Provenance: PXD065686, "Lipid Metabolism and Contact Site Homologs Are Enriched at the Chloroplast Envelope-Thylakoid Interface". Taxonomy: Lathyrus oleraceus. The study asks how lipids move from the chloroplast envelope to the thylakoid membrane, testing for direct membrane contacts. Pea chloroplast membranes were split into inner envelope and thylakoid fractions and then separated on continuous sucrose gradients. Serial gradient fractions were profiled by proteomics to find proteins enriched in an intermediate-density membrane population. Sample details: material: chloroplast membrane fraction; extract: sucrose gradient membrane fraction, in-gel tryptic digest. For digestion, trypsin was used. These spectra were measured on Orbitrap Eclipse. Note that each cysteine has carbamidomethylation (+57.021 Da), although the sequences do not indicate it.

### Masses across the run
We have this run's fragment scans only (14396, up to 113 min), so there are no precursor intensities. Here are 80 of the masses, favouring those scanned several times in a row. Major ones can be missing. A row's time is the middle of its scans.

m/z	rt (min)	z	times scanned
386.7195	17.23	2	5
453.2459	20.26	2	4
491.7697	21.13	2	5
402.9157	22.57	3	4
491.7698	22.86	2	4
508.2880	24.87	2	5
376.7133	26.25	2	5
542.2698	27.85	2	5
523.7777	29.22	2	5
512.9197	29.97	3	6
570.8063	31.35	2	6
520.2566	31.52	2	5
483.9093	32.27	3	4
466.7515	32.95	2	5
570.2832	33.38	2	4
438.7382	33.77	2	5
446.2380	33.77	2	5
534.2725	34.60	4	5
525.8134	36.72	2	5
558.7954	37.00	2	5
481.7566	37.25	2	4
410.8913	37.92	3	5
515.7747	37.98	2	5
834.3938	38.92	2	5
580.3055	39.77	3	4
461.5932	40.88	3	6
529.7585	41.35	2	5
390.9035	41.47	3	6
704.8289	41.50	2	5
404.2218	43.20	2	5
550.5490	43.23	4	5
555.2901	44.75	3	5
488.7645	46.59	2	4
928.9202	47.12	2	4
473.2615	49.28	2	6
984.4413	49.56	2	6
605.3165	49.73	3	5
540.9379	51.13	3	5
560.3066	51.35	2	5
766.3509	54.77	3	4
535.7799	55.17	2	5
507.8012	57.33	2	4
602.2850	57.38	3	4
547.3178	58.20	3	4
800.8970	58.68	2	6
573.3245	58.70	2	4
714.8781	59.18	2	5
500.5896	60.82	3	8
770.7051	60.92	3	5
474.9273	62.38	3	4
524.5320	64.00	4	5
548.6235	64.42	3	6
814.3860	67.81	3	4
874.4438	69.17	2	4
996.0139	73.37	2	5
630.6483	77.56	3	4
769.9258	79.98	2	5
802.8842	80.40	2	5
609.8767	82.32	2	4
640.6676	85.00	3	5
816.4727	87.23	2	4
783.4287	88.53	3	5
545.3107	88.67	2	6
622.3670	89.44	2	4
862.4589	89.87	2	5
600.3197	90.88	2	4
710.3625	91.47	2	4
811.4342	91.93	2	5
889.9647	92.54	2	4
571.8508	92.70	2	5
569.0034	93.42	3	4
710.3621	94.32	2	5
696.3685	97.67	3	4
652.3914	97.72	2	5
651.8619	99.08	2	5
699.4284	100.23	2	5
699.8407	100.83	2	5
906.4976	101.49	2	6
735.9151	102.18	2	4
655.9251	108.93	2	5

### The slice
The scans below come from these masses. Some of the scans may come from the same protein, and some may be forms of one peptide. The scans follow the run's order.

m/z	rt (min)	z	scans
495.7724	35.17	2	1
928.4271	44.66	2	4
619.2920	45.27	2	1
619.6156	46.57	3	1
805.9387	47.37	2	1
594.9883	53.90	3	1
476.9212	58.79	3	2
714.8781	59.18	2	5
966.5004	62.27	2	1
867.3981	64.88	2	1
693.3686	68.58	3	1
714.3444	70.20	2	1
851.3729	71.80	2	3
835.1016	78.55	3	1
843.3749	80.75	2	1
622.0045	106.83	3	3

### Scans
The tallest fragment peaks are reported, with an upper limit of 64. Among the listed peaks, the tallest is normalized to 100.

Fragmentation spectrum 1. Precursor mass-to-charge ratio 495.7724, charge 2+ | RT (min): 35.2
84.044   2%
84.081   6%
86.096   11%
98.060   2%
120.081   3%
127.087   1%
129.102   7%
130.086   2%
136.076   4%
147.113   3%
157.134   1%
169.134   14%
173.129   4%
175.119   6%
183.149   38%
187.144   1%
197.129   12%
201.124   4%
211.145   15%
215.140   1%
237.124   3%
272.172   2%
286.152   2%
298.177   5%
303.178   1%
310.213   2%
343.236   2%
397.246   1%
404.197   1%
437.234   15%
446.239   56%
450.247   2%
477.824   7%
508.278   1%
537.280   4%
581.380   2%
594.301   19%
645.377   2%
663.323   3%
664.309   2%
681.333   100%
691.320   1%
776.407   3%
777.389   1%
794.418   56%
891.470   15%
Top candidate: VPLSGSFQR
How sure: 0.99
Not ruled out: none close
Fragment matches:
m/z 84.044: imm Q-NH3
m/z 86.096: imm L/I
m/z 120.081: imm F
m/z 169.134: a2
m/z 173.129: int. LS-CO
m/z 175.119: y1
m/z 183.149: int. PL-CO
m/z 197.129: b2
m/z 201.124: int. LS
m/z 211.145: int. PL
m/z 286.152: y2-NH3
m/z 298.177: int. PLS
m/z 303.178: y2
m/z 310.213: b3
m/z 397.246: b4
m/z 437.234: y8-H2O^2
m/z 446.239: y8^2
m/z 450.247: y3
m/z 537.280: y4
m/z 594.301: y5
m/z 663.323: y6-H2O
m/z 664.309: y6-NH3
m/z 681.333: y6
m/z 776.407: y7-H2O
m/z 777.389: y7-NH3
m/z 794.418: y7
m/z 891.470: y8

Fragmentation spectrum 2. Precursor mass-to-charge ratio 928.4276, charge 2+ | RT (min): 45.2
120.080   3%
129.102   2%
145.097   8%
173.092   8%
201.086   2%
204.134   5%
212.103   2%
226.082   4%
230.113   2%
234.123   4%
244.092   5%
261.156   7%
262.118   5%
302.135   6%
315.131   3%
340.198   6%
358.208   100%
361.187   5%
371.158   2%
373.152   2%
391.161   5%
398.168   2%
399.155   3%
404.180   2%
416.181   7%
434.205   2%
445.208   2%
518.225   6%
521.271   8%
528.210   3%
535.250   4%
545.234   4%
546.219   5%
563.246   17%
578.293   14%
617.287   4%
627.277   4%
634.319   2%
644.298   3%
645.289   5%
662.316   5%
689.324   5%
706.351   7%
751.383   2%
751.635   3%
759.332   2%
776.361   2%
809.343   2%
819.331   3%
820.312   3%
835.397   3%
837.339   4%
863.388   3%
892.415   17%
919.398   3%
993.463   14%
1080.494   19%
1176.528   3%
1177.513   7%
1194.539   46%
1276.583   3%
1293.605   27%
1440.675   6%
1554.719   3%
Top candidate: TAENFVNSTGEQGYPGGK
How sure: 0.99
Not ruled out: none close
Fragment matches:
m/z 120.080: imm F
m/z 129.102: y1-H2O
m/z 145.097: a2
m/z 173.092: b2
m/z 201.086: int. AE
m/z 204.134: y2
m/z 212.103: int. PGG
m/z 226.082: int. EN-H2O
m/z 234.123: int. NF-CO
m/z 244.092: int. EN
m/z 261.156: y3
m/z 262.118: int. NF
m/z 302.135: b3
m/z 315.131: int. AEN
m/z 340.198: y4-H2O
m/z 358.208: y4
m/z 361.187: int. NFV
m/z 373.152: int. ENF-H2O
m/z 391.161: int. ENF
m/z 398.168: b4-H2O
m/z 399.155: b4-NH3
m/z 416.181: b4
m/z 521.271: y5
m/z 535.250: a5
m/z 545.234: b5-H2O
m/z 546.219: b5-NH3
m/z 563.246: b5
m/z 578.293: y6
m/z 634.319: a6
m/z 644.298: b6-H2O
m/z 645.289: b6-NH3
m/z 662.316: b6
m/z 689.324: y7-NH3
m/z 706.351: y7
m/z 759.332: b7-NH3
m/z 776.361: b7
m/z 835.397: y8
m/z 863.388: b8
m/z 892.415: y9
m/z 993.463: y10
m/z 1080.494: y11
m/z 1176.528: y12-H2O
m/z 1177.513: y12-NH3
m/z 1194.539: y12
m/z 1276.583: y13-NH3
m/z 1293.605: y13
m/z 1440.675: y14
m/z 1554.719: y15

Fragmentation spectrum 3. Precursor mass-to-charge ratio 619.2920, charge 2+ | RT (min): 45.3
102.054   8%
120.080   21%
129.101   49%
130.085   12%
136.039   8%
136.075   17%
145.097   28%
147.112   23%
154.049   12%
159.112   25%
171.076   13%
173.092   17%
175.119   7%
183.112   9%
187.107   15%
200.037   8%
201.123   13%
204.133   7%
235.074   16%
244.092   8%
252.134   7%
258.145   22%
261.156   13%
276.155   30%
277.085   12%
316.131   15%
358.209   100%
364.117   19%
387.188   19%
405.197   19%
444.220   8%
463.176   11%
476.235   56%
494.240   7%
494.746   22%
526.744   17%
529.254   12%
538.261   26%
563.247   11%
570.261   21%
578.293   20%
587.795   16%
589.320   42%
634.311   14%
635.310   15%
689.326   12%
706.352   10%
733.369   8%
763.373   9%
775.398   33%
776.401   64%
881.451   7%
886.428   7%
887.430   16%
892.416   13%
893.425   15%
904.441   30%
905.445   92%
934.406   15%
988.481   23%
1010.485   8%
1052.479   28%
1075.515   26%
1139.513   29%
Top candidate: VSM[+15.9949]EWLAEEK
How sure: 0.99
Not ruled out: none close
Fragment matches:
m/z 102.054: imm E
m/z 129.101: y1-H2O
m/z 130.085: y1-NH3
m/z 147.112: y1
m/z 159.112: a2
m/z 187.107: b2
m/z 258.145: y2-H2O
m/z 276.155: y2
m/z 316.131: b3-H2O
m/z 364.117: int. SM[+15.9949]E
m/z 387.188: y3-H2O
m/z 405.197: y3
m/z 476.235: y4
m/z 589.320: y5
m/z 775.398: y6
m/z 886.428: y7-H2O
m/z 904.441: y7
Probable second peptide in the scan: TAENFVNSTGEQGYPGGK/3 at m/z 619.29, with b2 173.092, y2 204.133, y3 261.156, y4 358.209, b5 563.247, y6 578.293, y7 706.352, y9 892.416

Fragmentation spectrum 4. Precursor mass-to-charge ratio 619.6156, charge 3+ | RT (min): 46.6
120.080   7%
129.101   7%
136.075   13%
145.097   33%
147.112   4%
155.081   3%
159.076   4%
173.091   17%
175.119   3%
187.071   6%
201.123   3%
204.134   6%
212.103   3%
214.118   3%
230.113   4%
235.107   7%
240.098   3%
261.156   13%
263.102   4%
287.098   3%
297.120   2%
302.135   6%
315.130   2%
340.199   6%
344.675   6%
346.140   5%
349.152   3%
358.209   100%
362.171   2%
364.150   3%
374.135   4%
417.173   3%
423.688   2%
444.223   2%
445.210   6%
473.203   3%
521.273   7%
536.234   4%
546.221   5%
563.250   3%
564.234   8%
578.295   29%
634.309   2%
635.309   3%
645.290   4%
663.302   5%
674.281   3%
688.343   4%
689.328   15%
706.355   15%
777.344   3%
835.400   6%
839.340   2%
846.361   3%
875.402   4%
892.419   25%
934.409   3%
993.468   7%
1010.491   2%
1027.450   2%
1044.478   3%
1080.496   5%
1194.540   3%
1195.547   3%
Compared with scan 2, this peptide measures about 0.98 Da heavier. Shared peaks include that scan's y5, y6, y7, y8, y9, y10, y11 and y12. Shifted by that mass: that scan's b5 to 564.234, b6 to 663.302, b7 to 777.344.
Top candidate: TAEN[+0.9840]FVNSTGEQGYPGGK
How sure: 0.95
Not ruled out: none close
Fragment matches:
m/z 120.080: imm F
m/z 129.101: y1-H2O
m/z 136.075: imm Y
m/z 145.097: a2
m/z 147.112: y1
m/z 155.081: b2-H2O
m/z 159.076: int. TG
m/z 173.091: b2
m/z 187.071: int. GE
m/z 204.134: y2
m/z 212.103: int. PGG
m/z 214.118: int. VN
m/z 235.107: int. N[+0.9840]F-CO
m/z 261.156: y3
m/z 263.102: int. N[+0.9840]F
m/z 297.120: int. GEQ-H2O
m/z 302.135: b3
m/z 315.130: int. GEQ
m/z 340.199: y4-H2O
m/z 349.152: int. QGY
m/z 358.209: y4
m/z 362.171: int. N[+0.9840]FV
m/z 521.273: y5
m/z 536.234: a5
m/z 546.221: b5-H2O
m/z 564.234: b5
m/z 578.295: y6
m/z 635.309: a6
m/z 645.290: b6-H2O
m/z 663.302: b6
m/z 689.328: y7-NH3
m/z 706.355: y7
m/z 777.344: b7
m/z 835.400: y8
m/z 846.361: b8-H2O
m/z 875.402: y9-NH3
m/z 892.419: y9
m/z 993.468: y10
m/z 1080.496: y11
m/z 1194.540: y12
m/z 1195.547: y12 13C

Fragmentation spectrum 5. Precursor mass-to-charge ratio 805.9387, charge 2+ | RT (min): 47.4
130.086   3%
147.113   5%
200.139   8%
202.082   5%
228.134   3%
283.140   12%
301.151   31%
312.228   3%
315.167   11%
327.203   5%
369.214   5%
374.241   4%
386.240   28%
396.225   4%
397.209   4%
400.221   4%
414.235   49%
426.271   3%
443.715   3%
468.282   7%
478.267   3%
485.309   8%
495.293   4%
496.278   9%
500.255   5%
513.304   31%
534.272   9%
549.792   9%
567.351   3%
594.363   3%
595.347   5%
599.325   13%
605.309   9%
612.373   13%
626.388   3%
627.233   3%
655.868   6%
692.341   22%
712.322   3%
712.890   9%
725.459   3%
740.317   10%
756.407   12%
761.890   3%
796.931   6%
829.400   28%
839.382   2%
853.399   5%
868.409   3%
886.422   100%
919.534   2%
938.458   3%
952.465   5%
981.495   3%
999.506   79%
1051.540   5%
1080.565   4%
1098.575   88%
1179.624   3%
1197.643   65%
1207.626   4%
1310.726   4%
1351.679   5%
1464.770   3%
Top candidate: VSNIVVIGHSACGGIK
How sure: 0.99
Not ruled out: none close
Fragment matches:
m/z 130.086: y1-NH3
m/z 147.113: y1
m/z 200.139: int. NI-CO
m/z 202.082: int. SN
m/z 228.134: int. NI
m/z 283.140: b3-H2O
m/z 301.151: b3
m/z 312.228: int. IVV
m/z 315.167: int. SNI
m/z 327.203: int. NIV
m/z 374.241: y4
m/z 386.240: a4
m/z 396.225: b4-H2O
m/z 397.209: b4-NH3
m/z 414.235: b4
m/z 426.271: int. NIVV
m/z 443.715: y9^2
m/z 485.309: a5
m/z 495.293: b5-H2O
m/z 496.278: b5-NH3
m/z 500.255: y10^2
m/z 513.304: b5
m/z 534.272: y5
m/z 549.792: y11^2
m/z 594.363: b6-H2O
m/z 595.347: b6-NH3
m/z 599.325: y12^2
m/z 605.309: y6
m/z 612.373: b6
m/z 655.868: y13^2
m/z 692.341: y7
m/z 712.890: y14^2
m/z 725.459: b7
m/z 756.407: y15^2
m/z 796.931: precursor-H2O^2
m/z 829.400: y8
m/z 868.409: y9-H2O
m/z 886.422: y9
m/z 919.534: b9
m/z 981.495: y10-H2O
m/z 999.506: y10
m/z 1080.565: y11-H2O
m/z 1098.575: y11
m/z 1179.624: y12-H2O
m/z 1197.643: y12
m/z 1310.726: y13
m/z 1351.679: b14
m/z 1464.770: b15

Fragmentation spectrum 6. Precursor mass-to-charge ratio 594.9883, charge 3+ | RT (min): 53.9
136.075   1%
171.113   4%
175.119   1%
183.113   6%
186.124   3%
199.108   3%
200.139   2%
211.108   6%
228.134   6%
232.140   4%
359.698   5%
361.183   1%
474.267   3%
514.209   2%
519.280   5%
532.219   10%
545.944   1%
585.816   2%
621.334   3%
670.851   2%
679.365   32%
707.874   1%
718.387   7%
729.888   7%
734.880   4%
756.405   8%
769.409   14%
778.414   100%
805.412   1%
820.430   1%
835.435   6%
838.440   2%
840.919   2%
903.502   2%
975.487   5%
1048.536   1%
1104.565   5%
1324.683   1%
Top candidate: LNPTPRPTTSPFLEGR
How sure: 0.99
Not ruled out: none close
Fragment matches:
m/z 171.113: int. PT-CO
m/z 175.119: y1
m/z 199.108: int. PT
m/z 200.139: a2
m/z 211.108: b2-NH3
m/z 228.134: b2
m/z 232.140: y2
m/z 359.698: y6^2
m/z 361.183: y3
m/z 474.267: y4
m/z 519.280: y14^3
m/z 621.334: y5
m/z 670.851: y12-NH3^2
m/z 679.365: y12^2
m/z 718.387: y6
m/z 729.888: y13^2
m/z 769.409: y14-H2O^2
m/z 778.414: y14^2
m/z 805.412: y7
m/z 835.435: y15^2
m/z 1048.536: b10-NH3
m/z 1104.565: y10

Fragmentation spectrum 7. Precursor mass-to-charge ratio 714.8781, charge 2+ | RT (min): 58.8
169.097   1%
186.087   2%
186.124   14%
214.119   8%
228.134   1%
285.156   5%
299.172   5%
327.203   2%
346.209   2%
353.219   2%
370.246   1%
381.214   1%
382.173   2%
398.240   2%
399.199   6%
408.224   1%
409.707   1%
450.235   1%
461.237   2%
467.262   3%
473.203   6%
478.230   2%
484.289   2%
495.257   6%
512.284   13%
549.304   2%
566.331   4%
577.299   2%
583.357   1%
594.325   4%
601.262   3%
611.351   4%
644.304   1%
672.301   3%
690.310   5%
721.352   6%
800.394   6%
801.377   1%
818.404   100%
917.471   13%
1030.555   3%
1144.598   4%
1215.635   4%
Top candidate: NVANLVPPYDQAK
How sure: 0.99
Not ruled out: none close
Fragment matches:
m/z 186.087: int. AN
m/z 186.124: a2
m/z 214.119: b2
m/z 228.134: int. NL
m/z 285.156: b3
m/z 299.172: int. ANL
m/z 327.203: int. NLV
m/z 346.209: y3
m/z 382.173: b4-NH3
m/z 398.240: int. VANL
m/z 399.199: b4
m/z 409.707: y7^2
m/z 450.235: y8-H2O^2
m/z 461.237: y4
m/z 473.203: int. PPYD
m/z 484.289: a5
m/z 495.257: b5-NH3
m/z 512.284: b5
m/z 583.357: a6
m/z 594.325: b6-NH3
m/z 601.262: int. PPYDQ
m/z 611.351: b6
m/z 672.301: int. PPYDQA
m/z 721.352: y6
m/z 800.394: y7-H2O
m/z 801.377: y7-NH3
m/z 818.404: y7
m/z 917.471: y8
m/z 1030.555: y9
m/z 1144.598: y10
m/z 1215.635: y11

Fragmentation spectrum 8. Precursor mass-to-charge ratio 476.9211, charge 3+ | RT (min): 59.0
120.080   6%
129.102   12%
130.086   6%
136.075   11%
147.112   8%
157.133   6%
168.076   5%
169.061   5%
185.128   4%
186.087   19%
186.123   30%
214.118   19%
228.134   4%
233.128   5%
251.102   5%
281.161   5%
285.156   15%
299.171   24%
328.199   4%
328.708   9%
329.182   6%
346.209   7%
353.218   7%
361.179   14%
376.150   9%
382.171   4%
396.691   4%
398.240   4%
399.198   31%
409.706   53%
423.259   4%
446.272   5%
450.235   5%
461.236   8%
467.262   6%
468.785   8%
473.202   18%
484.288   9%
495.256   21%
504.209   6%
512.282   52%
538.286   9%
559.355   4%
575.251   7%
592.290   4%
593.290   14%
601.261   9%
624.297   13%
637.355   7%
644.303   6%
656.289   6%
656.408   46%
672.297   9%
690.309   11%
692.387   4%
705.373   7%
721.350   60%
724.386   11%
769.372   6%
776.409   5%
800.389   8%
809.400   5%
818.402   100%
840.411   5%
The same neutral mass as scan 7, in a different charge state and at about the same time. Recurring here: that scan's b3, b4, b5, y3, y4, y6, y7 and y7^2.
Top candidate: NVANLVPPYDQAK
How sure: 0.99
Not ruled out: none close
Fragment matches:
m/z 129.102: y1-H2O
m/z 130.086: y1-NH3
m/z 136.075: imm Y
m/z 147.112: y1
m/z 186.123: a2
m/z 214.118: b2
m/z 228.134: int. NL
m/z 285.156: b3
m/z 328.199: y3-H2O
m/z 329.182: y3-NH3
m/z 346.209: y3
m/z 361.179: y6^2
m/z 376.150: int. PYD
m/z 382.171: b4-NH3
m/z 398.240: int. VANL
m/z 399.198: b4
m/z 409.706: y7^2
m/z 450.235: y8-H2O^2
m/z 461.236: y4
m/z 473.202: int. PPYD
m/z 484.288: a5
m/z 495.256: b5-NH3
m/z 504.209: int. PYDQ
m/z 512.282: b5
m/z 601.261: int. PPYDQ
m/z 624.297: y5
m/z 672.297: int. PPYDQA
m/z 721.350: y6
m/z 800.389: y7-H2O
m/z 818.402: y7
Probable second peptide in the scan: QGIPLITGR/2 at m/z 477.79, with b2 186.087, b3 299.171, y4 446.272, y5 559.355, y6 656.408

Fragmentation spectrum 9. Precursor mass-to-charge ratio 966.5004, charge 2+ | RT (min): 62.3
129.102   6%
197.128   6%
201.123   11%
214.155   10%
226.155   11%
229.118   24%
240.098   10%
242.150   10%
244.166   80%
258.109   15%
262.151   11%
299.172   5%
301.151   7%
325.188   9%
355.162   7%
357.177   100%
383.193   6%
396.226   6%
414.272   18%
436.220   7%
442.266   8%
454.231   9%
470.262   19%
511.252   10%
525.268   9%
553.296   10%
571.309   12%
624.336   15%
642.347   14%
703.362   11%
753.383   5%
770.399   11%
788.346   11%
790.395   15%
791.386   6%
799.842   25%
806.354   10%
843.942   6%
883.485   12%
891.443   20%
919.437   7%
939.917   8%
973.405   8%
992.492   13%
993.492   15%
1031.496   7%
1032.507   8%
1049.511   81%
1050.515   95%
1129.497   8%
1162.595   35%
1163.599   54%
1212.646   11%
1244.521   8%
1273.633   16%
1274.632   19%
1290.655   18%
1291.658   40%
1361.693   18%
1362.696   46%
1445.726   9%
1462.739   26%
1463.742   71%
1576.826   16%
Top candidate: VEQITAQLGTTSSSDGIPK
How sure: 0.99
Not ruled out: none close
Fragment matches:
m/z 129.102: y1-H2O
m/z 201.123: a2
m/z 214.155: int. QI-CO
m/z 226.155: y2-H2O
m/z 229.118: b2
m/z 240.098: int. EQ-H2O
m/z 242.150: int. QI
m/z 244.166: y2
m/z 258.109: int. EQ
m/z 299.172: int. QLG
m/z 301.151: int. TAQ
m/z 357.177: b3
m/z 383.193: int. DGIP
m/z 414.272: y4
m/z 442.266: a4
m/z 470.262: b4
m/z 553.296: b5-H2O
m/z 571.309: b5
m/z 624.336: b6-H2O
m/z 642.347: b6
m/z 703.362: y7
m/z 753.383: b7-NH3
m/z 770.399: b7
m/z 790.395: y8
m/z 883.485: b8
m/z 891.443: y9
m/z 992.492: y10
m/z 993.492: y10 13C
m/z 1031.496: y11-H2O
m/z 1032.507: y11-H2O 13C
m/z 1049.511: y11
m/z 1050.515: y11 13C
m/z 1162.595: y12
m/z 1273.633: y13-NH3
m/z 1274.632: y13-NH3 13C
m/z 1290.655: y13
m/z 1361.693: y14
m/z 1445.726: y15-NH3
m/z 1462.739: y15

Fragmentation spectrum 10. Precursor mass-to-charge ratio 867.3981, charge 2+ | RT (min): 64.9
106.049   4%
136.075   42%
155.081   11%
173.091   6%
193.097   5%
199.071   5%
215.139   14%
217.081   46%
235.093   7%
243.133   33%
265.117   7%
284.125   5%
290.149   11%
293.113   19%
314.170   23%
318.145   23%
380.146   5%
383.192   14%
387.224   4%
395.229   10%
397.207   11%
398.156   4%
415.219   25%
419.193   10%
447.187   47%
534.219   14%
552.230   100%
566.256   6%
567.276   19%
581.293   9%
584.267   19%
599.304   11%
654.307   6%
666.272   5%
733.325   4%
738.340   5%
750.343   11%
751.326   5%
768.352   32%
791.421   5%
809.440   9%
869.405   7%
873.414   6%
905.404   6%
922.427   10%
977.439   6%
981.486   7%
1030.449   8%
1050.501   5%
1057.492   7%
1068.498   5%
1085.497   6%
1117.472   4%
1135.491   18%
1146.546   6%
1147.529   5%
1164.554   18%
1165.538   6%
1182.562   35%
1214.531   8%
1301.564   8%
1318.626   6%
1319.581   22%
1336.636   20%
Top candidate: IEATPSPLGDSNPGYES
How sure: 0.99
Not ruled out: none close
Fragment matches:
m/z 106.049: y1
m/z 136.075: imm Y
m/z 155.081: int. PG
m/z 173.091: int. AT
m/z 215.139: a2
m/z 217.081: y2-H2O
m/z 235.093: y2
m/z 243.133: b2
m/z 265.117: int. YE-CO
m/z 293.113: int. YE
m/z 314.170: b3
m/z 318.145: int. PGY
m/z 380.146: y3-H2O
m/z 383.192: int. TPSP
m/z 387.224: a4
m/z 395.229: int. PSPL
m/z 397.207: b4-H2O
m/z 398.156: y3
m/z 415.219: b4
m/z 447.187: int. PGYE
m/z 534.219: y5-H2O
m/z 552.230: y5
m/z 567.276: int. PSPLGD
m/z 581.293: b6-H2O
m/z 584.267: int. PLGDSN
m/z 599.304: b6
m/z 666.272: y6
m/z 791.421: b8-H2O
m/z 809.440: b8
m/z 981.486: b10
m/z 1050.501: b11-H2O
m/z 1117.472: y11-H2O
m/z 1135.491: y11
m/z 1164.554: b12-H2O
m/z 1165.538: b12-NH3
m/z 1182.562: b12
m/z 1301.564: y13-H2O
m/z 1318.626: b14-H2O
m/z 1319.581: y13
m/z 1336.636: b14

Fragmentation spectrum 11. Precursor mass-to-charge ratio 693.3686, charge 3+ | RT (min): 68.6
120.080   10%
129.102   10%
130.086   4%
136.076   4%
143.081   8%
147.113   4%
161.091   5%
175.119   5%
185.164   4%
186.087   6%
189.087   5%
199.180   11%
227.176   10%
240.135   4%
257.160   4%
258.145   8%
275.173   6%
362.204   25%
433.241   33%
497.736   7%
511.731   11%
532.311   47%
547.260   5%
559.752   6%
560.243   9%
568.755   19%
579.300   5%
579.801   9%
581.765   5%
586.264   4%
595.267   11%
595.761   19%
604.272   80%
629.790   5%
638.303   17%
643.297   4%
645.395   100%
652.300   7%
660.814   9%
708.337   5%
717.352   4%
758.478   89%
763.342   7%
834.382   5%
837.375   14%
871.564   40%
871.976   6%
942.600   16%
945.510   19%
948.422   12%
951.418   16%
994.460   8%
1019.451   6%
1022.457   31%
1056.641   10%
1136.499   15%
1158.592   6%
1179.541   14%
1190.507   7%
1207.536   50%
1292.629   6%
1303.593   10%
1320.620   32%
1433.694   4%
Top candidate: STFSREENANALILVASQK
How sure: 0.99
Not ruled out: none close
Fragment matches:
m/z 120.080: imm F
m/z 129.102: y1-H2O
m/z 130.086: y1-NH3
m/z 147.113: y1
m/z 161.091: a2
m/z 186.087: int. NA
m/z 189.087: b2
m/z 199.180: int. LI-CO
m/z 227.176: int. LI
m/z 257.160: y2-H2O
m/z 258.145: y2-NH3
m/z 275.173: y2
m/z 362.204: y3
m/z 433.241: y4
m/z 511.731: b9^2
m/z 532.311: y5
m/z 559.752: b10-H2O^2
m/z 560.243: b10-NH3^2
m/z 568.755: b10^2
m/z 595.267: b11-H2O^2
m/z 595.761: b11-NH3^2
m/z 604.272: b11^2
m/z 645.395: y6
m/z 652.300: b12-NH3^2
m/z 660.814: b12^2
m/z 708.337: b6
m/z 717.352: b13^2
m/z 758.478: y7
m/z 837.375: b7
m/z 871.564: y8
m/z 871.976: y16^2
m/z 942.600: y9
m/z 945.510: y17^2
m/z 951.418: b8
m/z 994.460: a9
m/z 1022.457: b9
m/z 1056.641: y10
m/z 1136.499: b10
m/z 1179.541: a11
m/z 1190.507: b11-NH3
m/z 1207.536: b11
m/z 1292.629: a12
m/z 1303.593: b12-NH3
m/z 1320.620: b12
m/z 1433.694: b13

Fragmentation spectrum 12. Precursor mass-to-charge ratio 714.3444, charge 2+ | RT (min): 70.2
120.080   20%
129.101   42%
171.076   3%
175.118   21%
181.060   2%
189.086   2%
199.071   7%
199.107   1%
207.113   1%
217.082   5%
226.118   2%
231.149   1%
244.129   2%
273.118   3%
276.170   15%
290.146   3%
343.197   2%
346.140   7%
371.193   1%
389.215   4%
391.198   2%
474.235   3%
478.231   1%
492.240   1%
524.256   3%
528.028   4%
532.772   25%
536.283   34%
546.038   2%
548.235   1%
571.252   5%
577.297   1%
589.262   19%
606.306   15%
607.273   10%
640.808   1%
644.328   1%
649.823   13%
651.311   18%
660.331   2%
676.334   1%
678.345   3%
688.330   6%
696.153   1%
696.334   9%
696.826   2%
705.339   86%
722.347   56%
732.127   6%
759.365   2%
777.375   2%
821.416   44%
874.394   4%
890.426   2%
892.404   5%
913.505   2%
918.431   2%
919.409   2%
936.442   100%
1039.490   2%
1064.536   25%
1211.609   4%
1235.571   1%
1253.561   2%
Top candidate: ESFKDVADFVDR
How sure: 0.99
Not ruled out: none close
Fragment matches:
m/z 120.080: imm F
m/z 175.118: y1
m/z 189.086: a2
m/z 199.071: b2-H2O
m/z 217.082: b2
m/z 244.129: int. KD
m/z 273.118: y2-NH3
m/z 276.170: int. FK
m/z 290.146: y2
m/z 343.197: int. KDV
m/z 346.140: b3-H2O
m/z 389.215: y3
m/z 391.198: int. FKD
m/z 474.235: b4-H2O
m/z 478.231: int. SFKD
m/z 492.240: b4
m/z 524.256: y9-NH3^2
m/z 532.772: y9^2
m/z 536.283: y4
m/z 589.262: b5-H2O
m/z 606.306: y10^2
m/z 607.273: b5
m/z 649.823: y11^2
m/z 651.311: y5
m/z 688.330: b6-H2O
m/z 705.339: precursor-H2O^2
m/z 722.347: y6
m/z 759.365: b7-H2O
m/z 777.375: b7
m/z 821.416: y7
m/z 874.394: b8-H2O
m/z 892.404: b8
m/z 918.431: y8-H2O
m/z 919.409: y8-NH3
m/z 936.442: y8
m/z 1064.536: y9
m/z 1211.609: y10
m/z 1253.561: b11

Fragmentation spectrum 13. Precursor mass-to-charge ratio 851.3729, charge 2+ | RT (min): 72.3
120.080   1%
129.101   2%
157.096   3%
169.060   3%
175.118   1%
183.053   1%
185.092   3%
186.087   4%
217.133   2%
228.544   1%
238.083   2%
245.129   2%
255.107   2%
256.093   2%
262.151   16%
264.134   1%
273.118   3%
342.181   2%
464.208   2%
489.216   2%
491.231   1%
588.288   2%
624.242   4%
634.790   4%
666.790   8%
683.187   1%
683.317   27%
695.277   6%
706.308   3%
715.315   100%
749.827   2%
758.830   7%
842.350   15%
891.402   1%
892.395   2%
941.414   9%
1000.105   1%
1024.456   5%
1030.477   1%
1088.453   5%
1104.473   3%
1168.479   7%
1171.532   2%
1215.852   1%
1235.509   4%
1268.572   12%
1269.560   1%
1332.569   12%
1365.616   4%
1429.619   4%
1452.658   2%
Top candidate: GQSPPFM[+15.9949]VFACSDSR
How sure: 0.99
Not ruled out: none close
Fragment matches:
m/z 120.080: imm F
m/z 157.096: int. SP-CO
m/z 169.060: b2-NH3
m/z 175.118: y1
m/z 185.092: int. SP
m/z 186.087: b2
m/z 245.129: a3
m/z 255.107: b3-H2O
m/z 256.093: b3-NH3
m/z 262.151: y2
m/z 273.118: b3
m/z 342.181: int. PPF
m/z 464.208: y4
m/z 489.216: int. PPFM[+15.9949]
m/z 491.231: int. PFM[+15.9949]V
m/z 588.288: int. PPFM[+15.9949]V
m/z 624.242: y5
m/z 634.790: y11-CH4SO^2
m/z 666.790: y11^2
m/z 683.317: y12-CH4SO^2
m/z 695.277: y6
m/z 706.308: y12-H2O^2
m/z 715.315: y12^2
m/z 749.827: y13-H2O^2
m/z 758.830: y13^2
m/z 842.350: y7
m/z 941.414: y8
m/z 1024.456: y9-CH4SO
m/z 1088.453: y9
m/z 1235.509: y10
m/z 1268.572: y11-CH4SO
m/z 1332.569: y11
m/z 1365.616: y12-CH4SO
m/z 1429.619: y12
m/z 1452.658: y13-CH4SO

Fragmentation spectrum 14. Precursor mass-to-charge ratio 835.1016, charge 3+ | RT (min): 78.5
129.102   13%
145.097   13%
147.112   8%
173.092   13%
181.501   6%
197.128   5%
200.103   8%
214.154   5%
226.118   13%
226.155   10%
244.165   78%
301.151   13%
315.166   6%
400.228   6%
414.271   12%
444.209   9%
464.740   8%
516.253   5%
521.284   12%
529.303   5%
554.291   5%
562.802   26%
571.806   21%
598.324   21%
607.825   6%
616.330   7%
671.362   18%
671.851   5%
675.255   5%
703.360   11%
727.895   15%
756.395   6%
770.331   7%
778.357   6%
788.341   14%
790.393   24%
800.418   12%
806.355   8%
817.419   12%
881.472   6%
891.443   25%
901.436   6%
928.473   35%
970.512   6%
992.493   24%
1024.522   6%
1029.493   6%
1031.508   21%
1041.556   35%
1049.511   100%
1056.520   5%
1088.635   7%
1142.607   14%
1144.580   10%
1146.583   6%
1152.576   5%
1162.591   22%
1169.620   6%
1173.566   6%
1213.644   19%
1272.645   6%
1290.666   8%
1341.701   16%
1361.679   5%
Against scan 9, the neutral mass is about 571.30 Da heavier. Shared peaks include that scan's y7, y8, y9, y10, y11, y12, y13 and y14. Shifted by that mass: scan 9's b2 to 800.418 (b8 here), b3 to 928.473 (b9 here), b4 to 1041.556 (b10 here), b5 to 1142.607 (b11 here), b6 to 1213.644 (b12 here).
Top candidate: ATAAEKVEQITAQLGTTSSSDGIPK
How sure: 0.99
Not ruled out: none close
Fragment matches:
m/z 129.102: y1-H2O
m/z 145.097: a2
m/z 147.112: y1
m/z 173.092: b2
m/z 200.103: int. AQ
m/z 226.118: b3-H2O
m/z 226.155: y2-H2O
m/z 244.165: y2
m/z 301.151: int. TAQ
m/z 315.166: b4
m/z 414.271: y4
m/z 444.209: b5
m/z 464.740: b9^2
m/z 516.253: y11-H2O^2
m/z 521.284: b10^2
m/z 529.303: y5
m/z 554.291: b6-H2O
m/z 562.802: b11-H2O^2
m/z 571.806: b11^2
m/z 598.324: y6-H2O
m/z 616.330: y6
m/z 703.360: y7
m/z 727.895: b14^2
m/z 790.393: y8
m/z 800.418: b8
m/z 891.443: y9
m/z 928.473: b9
m/z 992.493: y10
m/z 1024.522: b10-NH3
m/z 1031.508: y11-H2O
m/z 1041.556: b10
m/z 1049.511: y11
m/z 1142.607: b11
m/z 1144.580: y12-H2O
m/z 1162.591: y12
m/z 1213.644: b12
m/z 1272.645: y13-H2O
m/z 1290.666: y13
m/z 1341.701: b13
m/z 1361.679: y14

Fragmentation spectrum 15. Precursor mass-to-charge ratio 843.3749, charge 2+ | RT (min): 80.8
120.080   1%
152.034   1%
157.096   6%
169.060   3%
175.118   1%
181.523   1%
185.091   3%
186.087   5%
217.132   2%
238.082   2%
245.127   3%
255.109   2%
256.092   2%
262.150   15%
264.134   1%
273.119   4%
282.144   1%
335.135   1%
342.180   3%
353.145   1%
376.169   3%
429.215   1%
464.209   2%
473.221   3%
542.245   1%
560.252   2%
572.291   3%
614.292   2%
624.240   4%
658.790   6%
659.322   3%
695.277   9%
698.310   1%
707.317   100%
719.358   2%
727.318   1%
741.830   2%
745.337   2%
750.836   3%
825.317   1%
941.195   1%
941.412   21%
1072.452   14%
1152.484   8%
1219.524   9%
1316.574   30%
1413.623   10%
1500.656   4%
Against scan 13, the neutral mass is about 16.00 Da lighter. Recurring here: scan 13's b2, b3, y1, y2, y4, y5, y6 and y8. Moved by the same mass, divided by the ion's charge: scan 13's y9 to 1072.452, y10 to 1219.524, y11 to 1316.574, y11^2 to 658.790, y12 to 1413.623.
Top candidate: GQSPPFMVFACSDSR
How sure: 0.99
Not ruled out: none close
Fragment matches:
m/z 120.080: imm F
m/z 157.096: int. SP-CO
m/z 169.060: b2-NH3
m/z 175.118: y1
m/z 185.091: int. SP
m/z 186.087: b2
m/z 245.127: a3
m/z 255.109: b3-H2O
m/z 256.092: b3-NH3
m/z 262.150: y2
m/z 264.134: int. SPP-H2O
m/z 273.119: b3
m/z 282.144: int. SPP
m/z 342.180: int. PPF
m/z 353.145: b4-NH3
m/z 376.169: int. PFM
m/z 429.215: int. SPPF
m/z 464.209: y4
m/z 473.221: int. PPFM
m/z 572.291: int. PPFMV
m/z 614.292: b6
m/z 624.240: y5
m/z 658.790: y11^2
m/z 695.277: y6
m/z 698.310: y12-H2O^2
m/z 707.317: y12^2
m/z 719.358: int. PPFMVF
m/z 727.318: b7-H2O
m/z 741.830: y13-H2O^2
m/z 745.337: b7
m/z 750.836: y13^2
m/z 825.317: y7-NH3
m/z 941.412: y8
m/z 1072.452: y9
m/z 1219.524: y10
m/z 1316.574: y11
m/z 1413.623: y12
m/z 1500.656: y13

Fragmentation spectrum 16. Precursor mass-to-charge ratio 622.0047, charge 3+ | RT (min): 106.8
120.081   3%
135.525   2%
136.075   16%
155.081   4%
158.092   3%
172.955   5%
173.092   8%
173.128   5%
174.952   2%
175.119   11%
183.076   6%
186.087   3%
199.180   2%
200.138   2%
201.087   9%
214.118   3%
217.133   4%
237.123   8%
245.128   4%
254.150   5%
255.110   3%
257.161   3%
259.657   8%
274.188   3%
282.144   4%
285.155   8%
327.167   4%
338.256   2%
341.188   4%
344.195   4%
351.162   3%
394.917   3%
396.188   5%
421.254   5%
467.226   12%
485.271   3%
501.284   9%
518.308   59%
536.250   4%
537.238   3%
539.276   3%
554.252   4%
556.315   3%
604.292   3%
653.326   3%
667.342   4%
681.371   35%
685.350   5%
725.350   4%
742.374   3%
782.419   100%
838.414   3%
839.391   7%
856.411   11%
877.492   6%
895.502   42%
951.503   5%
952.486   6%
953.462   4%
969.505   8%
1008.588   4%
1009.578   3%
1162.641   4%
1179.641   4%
Top candidate: EAVNASLGNLLTYPFVR
How sure: 0.99
Not ruled out: none close
Fragment matches:
m/z 120.081: imm F
m/z 136.075: imm Y
m/z 158.092: y1-NH3
m/z 173.092: a2
m/z 175.119: y1
m/z 183.076: b2-H2O
m/z 186.087: int. NA
m/z 201.087: b2
m/z 214.118: int. VN
m/z 217.133: int. PF-CO
m/z 245.128: int. PF
m/z 257.161: y2-NH3
m/z 259.657: y4^2
m/z 274.188: y2
m/z 282.144: b3-H2O
m/z 285.155: int. AVN
m/z 341.188: y5^2
m/z 344.195: int. PFV
m/z 396.188: b4-H2O
m/z 421.254: y3
m/z 467.226: b5-H2O
m/z 501.284: y4-NH3
m/z 518.308: y4
m/z 554.252: b6-H2O
m/z 667.342: b7-H2O
m/z 681.371: y5
m/z 685.350: b7
m/z 725.350: b8-NH3
m/z 742.374: b8
m/z 782.419: y6
m/z 839.391: b9-NH3
m/z 856.411: b9
m/z 877.492: y7-H2O
m/z 895.502: y7
m/z 969.505: b10
m/z 1008.588: y8
m/z 1179.641: y10

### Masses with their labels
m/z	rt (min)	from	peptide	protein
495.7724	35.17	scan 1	VPLSGSFQR	Plastid-lipid-associated protein 13 (A0A9D4W5Y0)
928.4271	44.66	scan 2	TAENFVNSTGEQGYPGGK	Chlorophyll a-b binding protein, chloroplastic (A0A9D5BRN9)
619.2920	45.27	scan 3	VSM[+15.9949]EWLAEEK	Uncharacterized protein (A0A9D4WYN2)
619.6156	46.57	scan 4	TAEN[+0.9840]FVNSTGEQGYPGGK	Chlorophyll a-b binding protein, chloroplastic (A0A9D5BRN9)
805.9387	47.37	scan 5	VSNIVVIGHSACGGIK	Carbonic anhydrase, chloroplastic (P17067)
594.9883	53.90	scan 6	LNPTPRPTTSPFLEGR	Plastid-lipid-associated protein 13 (A0A9D4W5Y0)
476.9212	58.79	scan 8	NVANLVPPYDQAK	Carbonic anhydrase, chloroplastic (P17067)
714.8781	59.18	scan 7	NVANLVPPYDQAK	Carbonic anhydrase, chloroplastic (P17067)
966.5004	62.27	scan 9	VEQITAQLGTTSSSDGIPK	Carbonic anhydrase, chloroplastic (P17067)
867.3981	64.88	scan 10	IEATPSPLGDSNPGYES	Plastid-lipid-associated protein 13 (A0A9D4W5Y0)
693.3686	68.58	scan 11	STFSREENANALILVASQK	Probable sodium/metabolite cotransporter BASS4, chloroplastic (A0A9D4W844)
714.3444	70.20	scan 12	ESFKDVADFVDR	Probable sodium/metabolite cotransporter BASS4, chloroplastic (A0A9D4W844)
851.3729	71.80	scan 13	GQSPPFM[+15.9949]VFACSDSR	Carbonic anhydrase, chloroplastic (P17067)
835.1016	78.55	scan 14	ATAAEKVEQITAQLGTTSSSDGIPK	Carbonic anhydrase, chloroplastic (P17067)
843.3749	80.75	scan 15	GQSPPFMVFACSDSR	Carbonic anhydrase, chloroplastic (P17067)
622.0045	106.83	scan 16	EAVNASLGNLLTYPFVR	Carbonic anhydrase, chloroplastic (P17067)

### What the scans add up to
- Scans 1, 6 and 10: 3 peptides of Plastid-lipid-associated protein 13 (KIW84_062793, A0A9D4W5Y0). These scans cover residues 110-125, 248-256 and 283-299 of its 299 residues.
- Scans 5, 7, 8, 9, 13, 14, 15 and 16: 6 peptides of Carbonic anhydrase, chloroplastic (P17067). These scans cover residues 93-117, 149-163, 182-194, 211-226 and 275-291 of its 328 residues.
- Scans 11 and 12: 2 peptides of Probable sodium/metabolite cotransporter BASS4, chloroplastic (KIW84_062931, A0A9D4W844). These scans cover residues 262-273 and 343-361 of its 414 residues.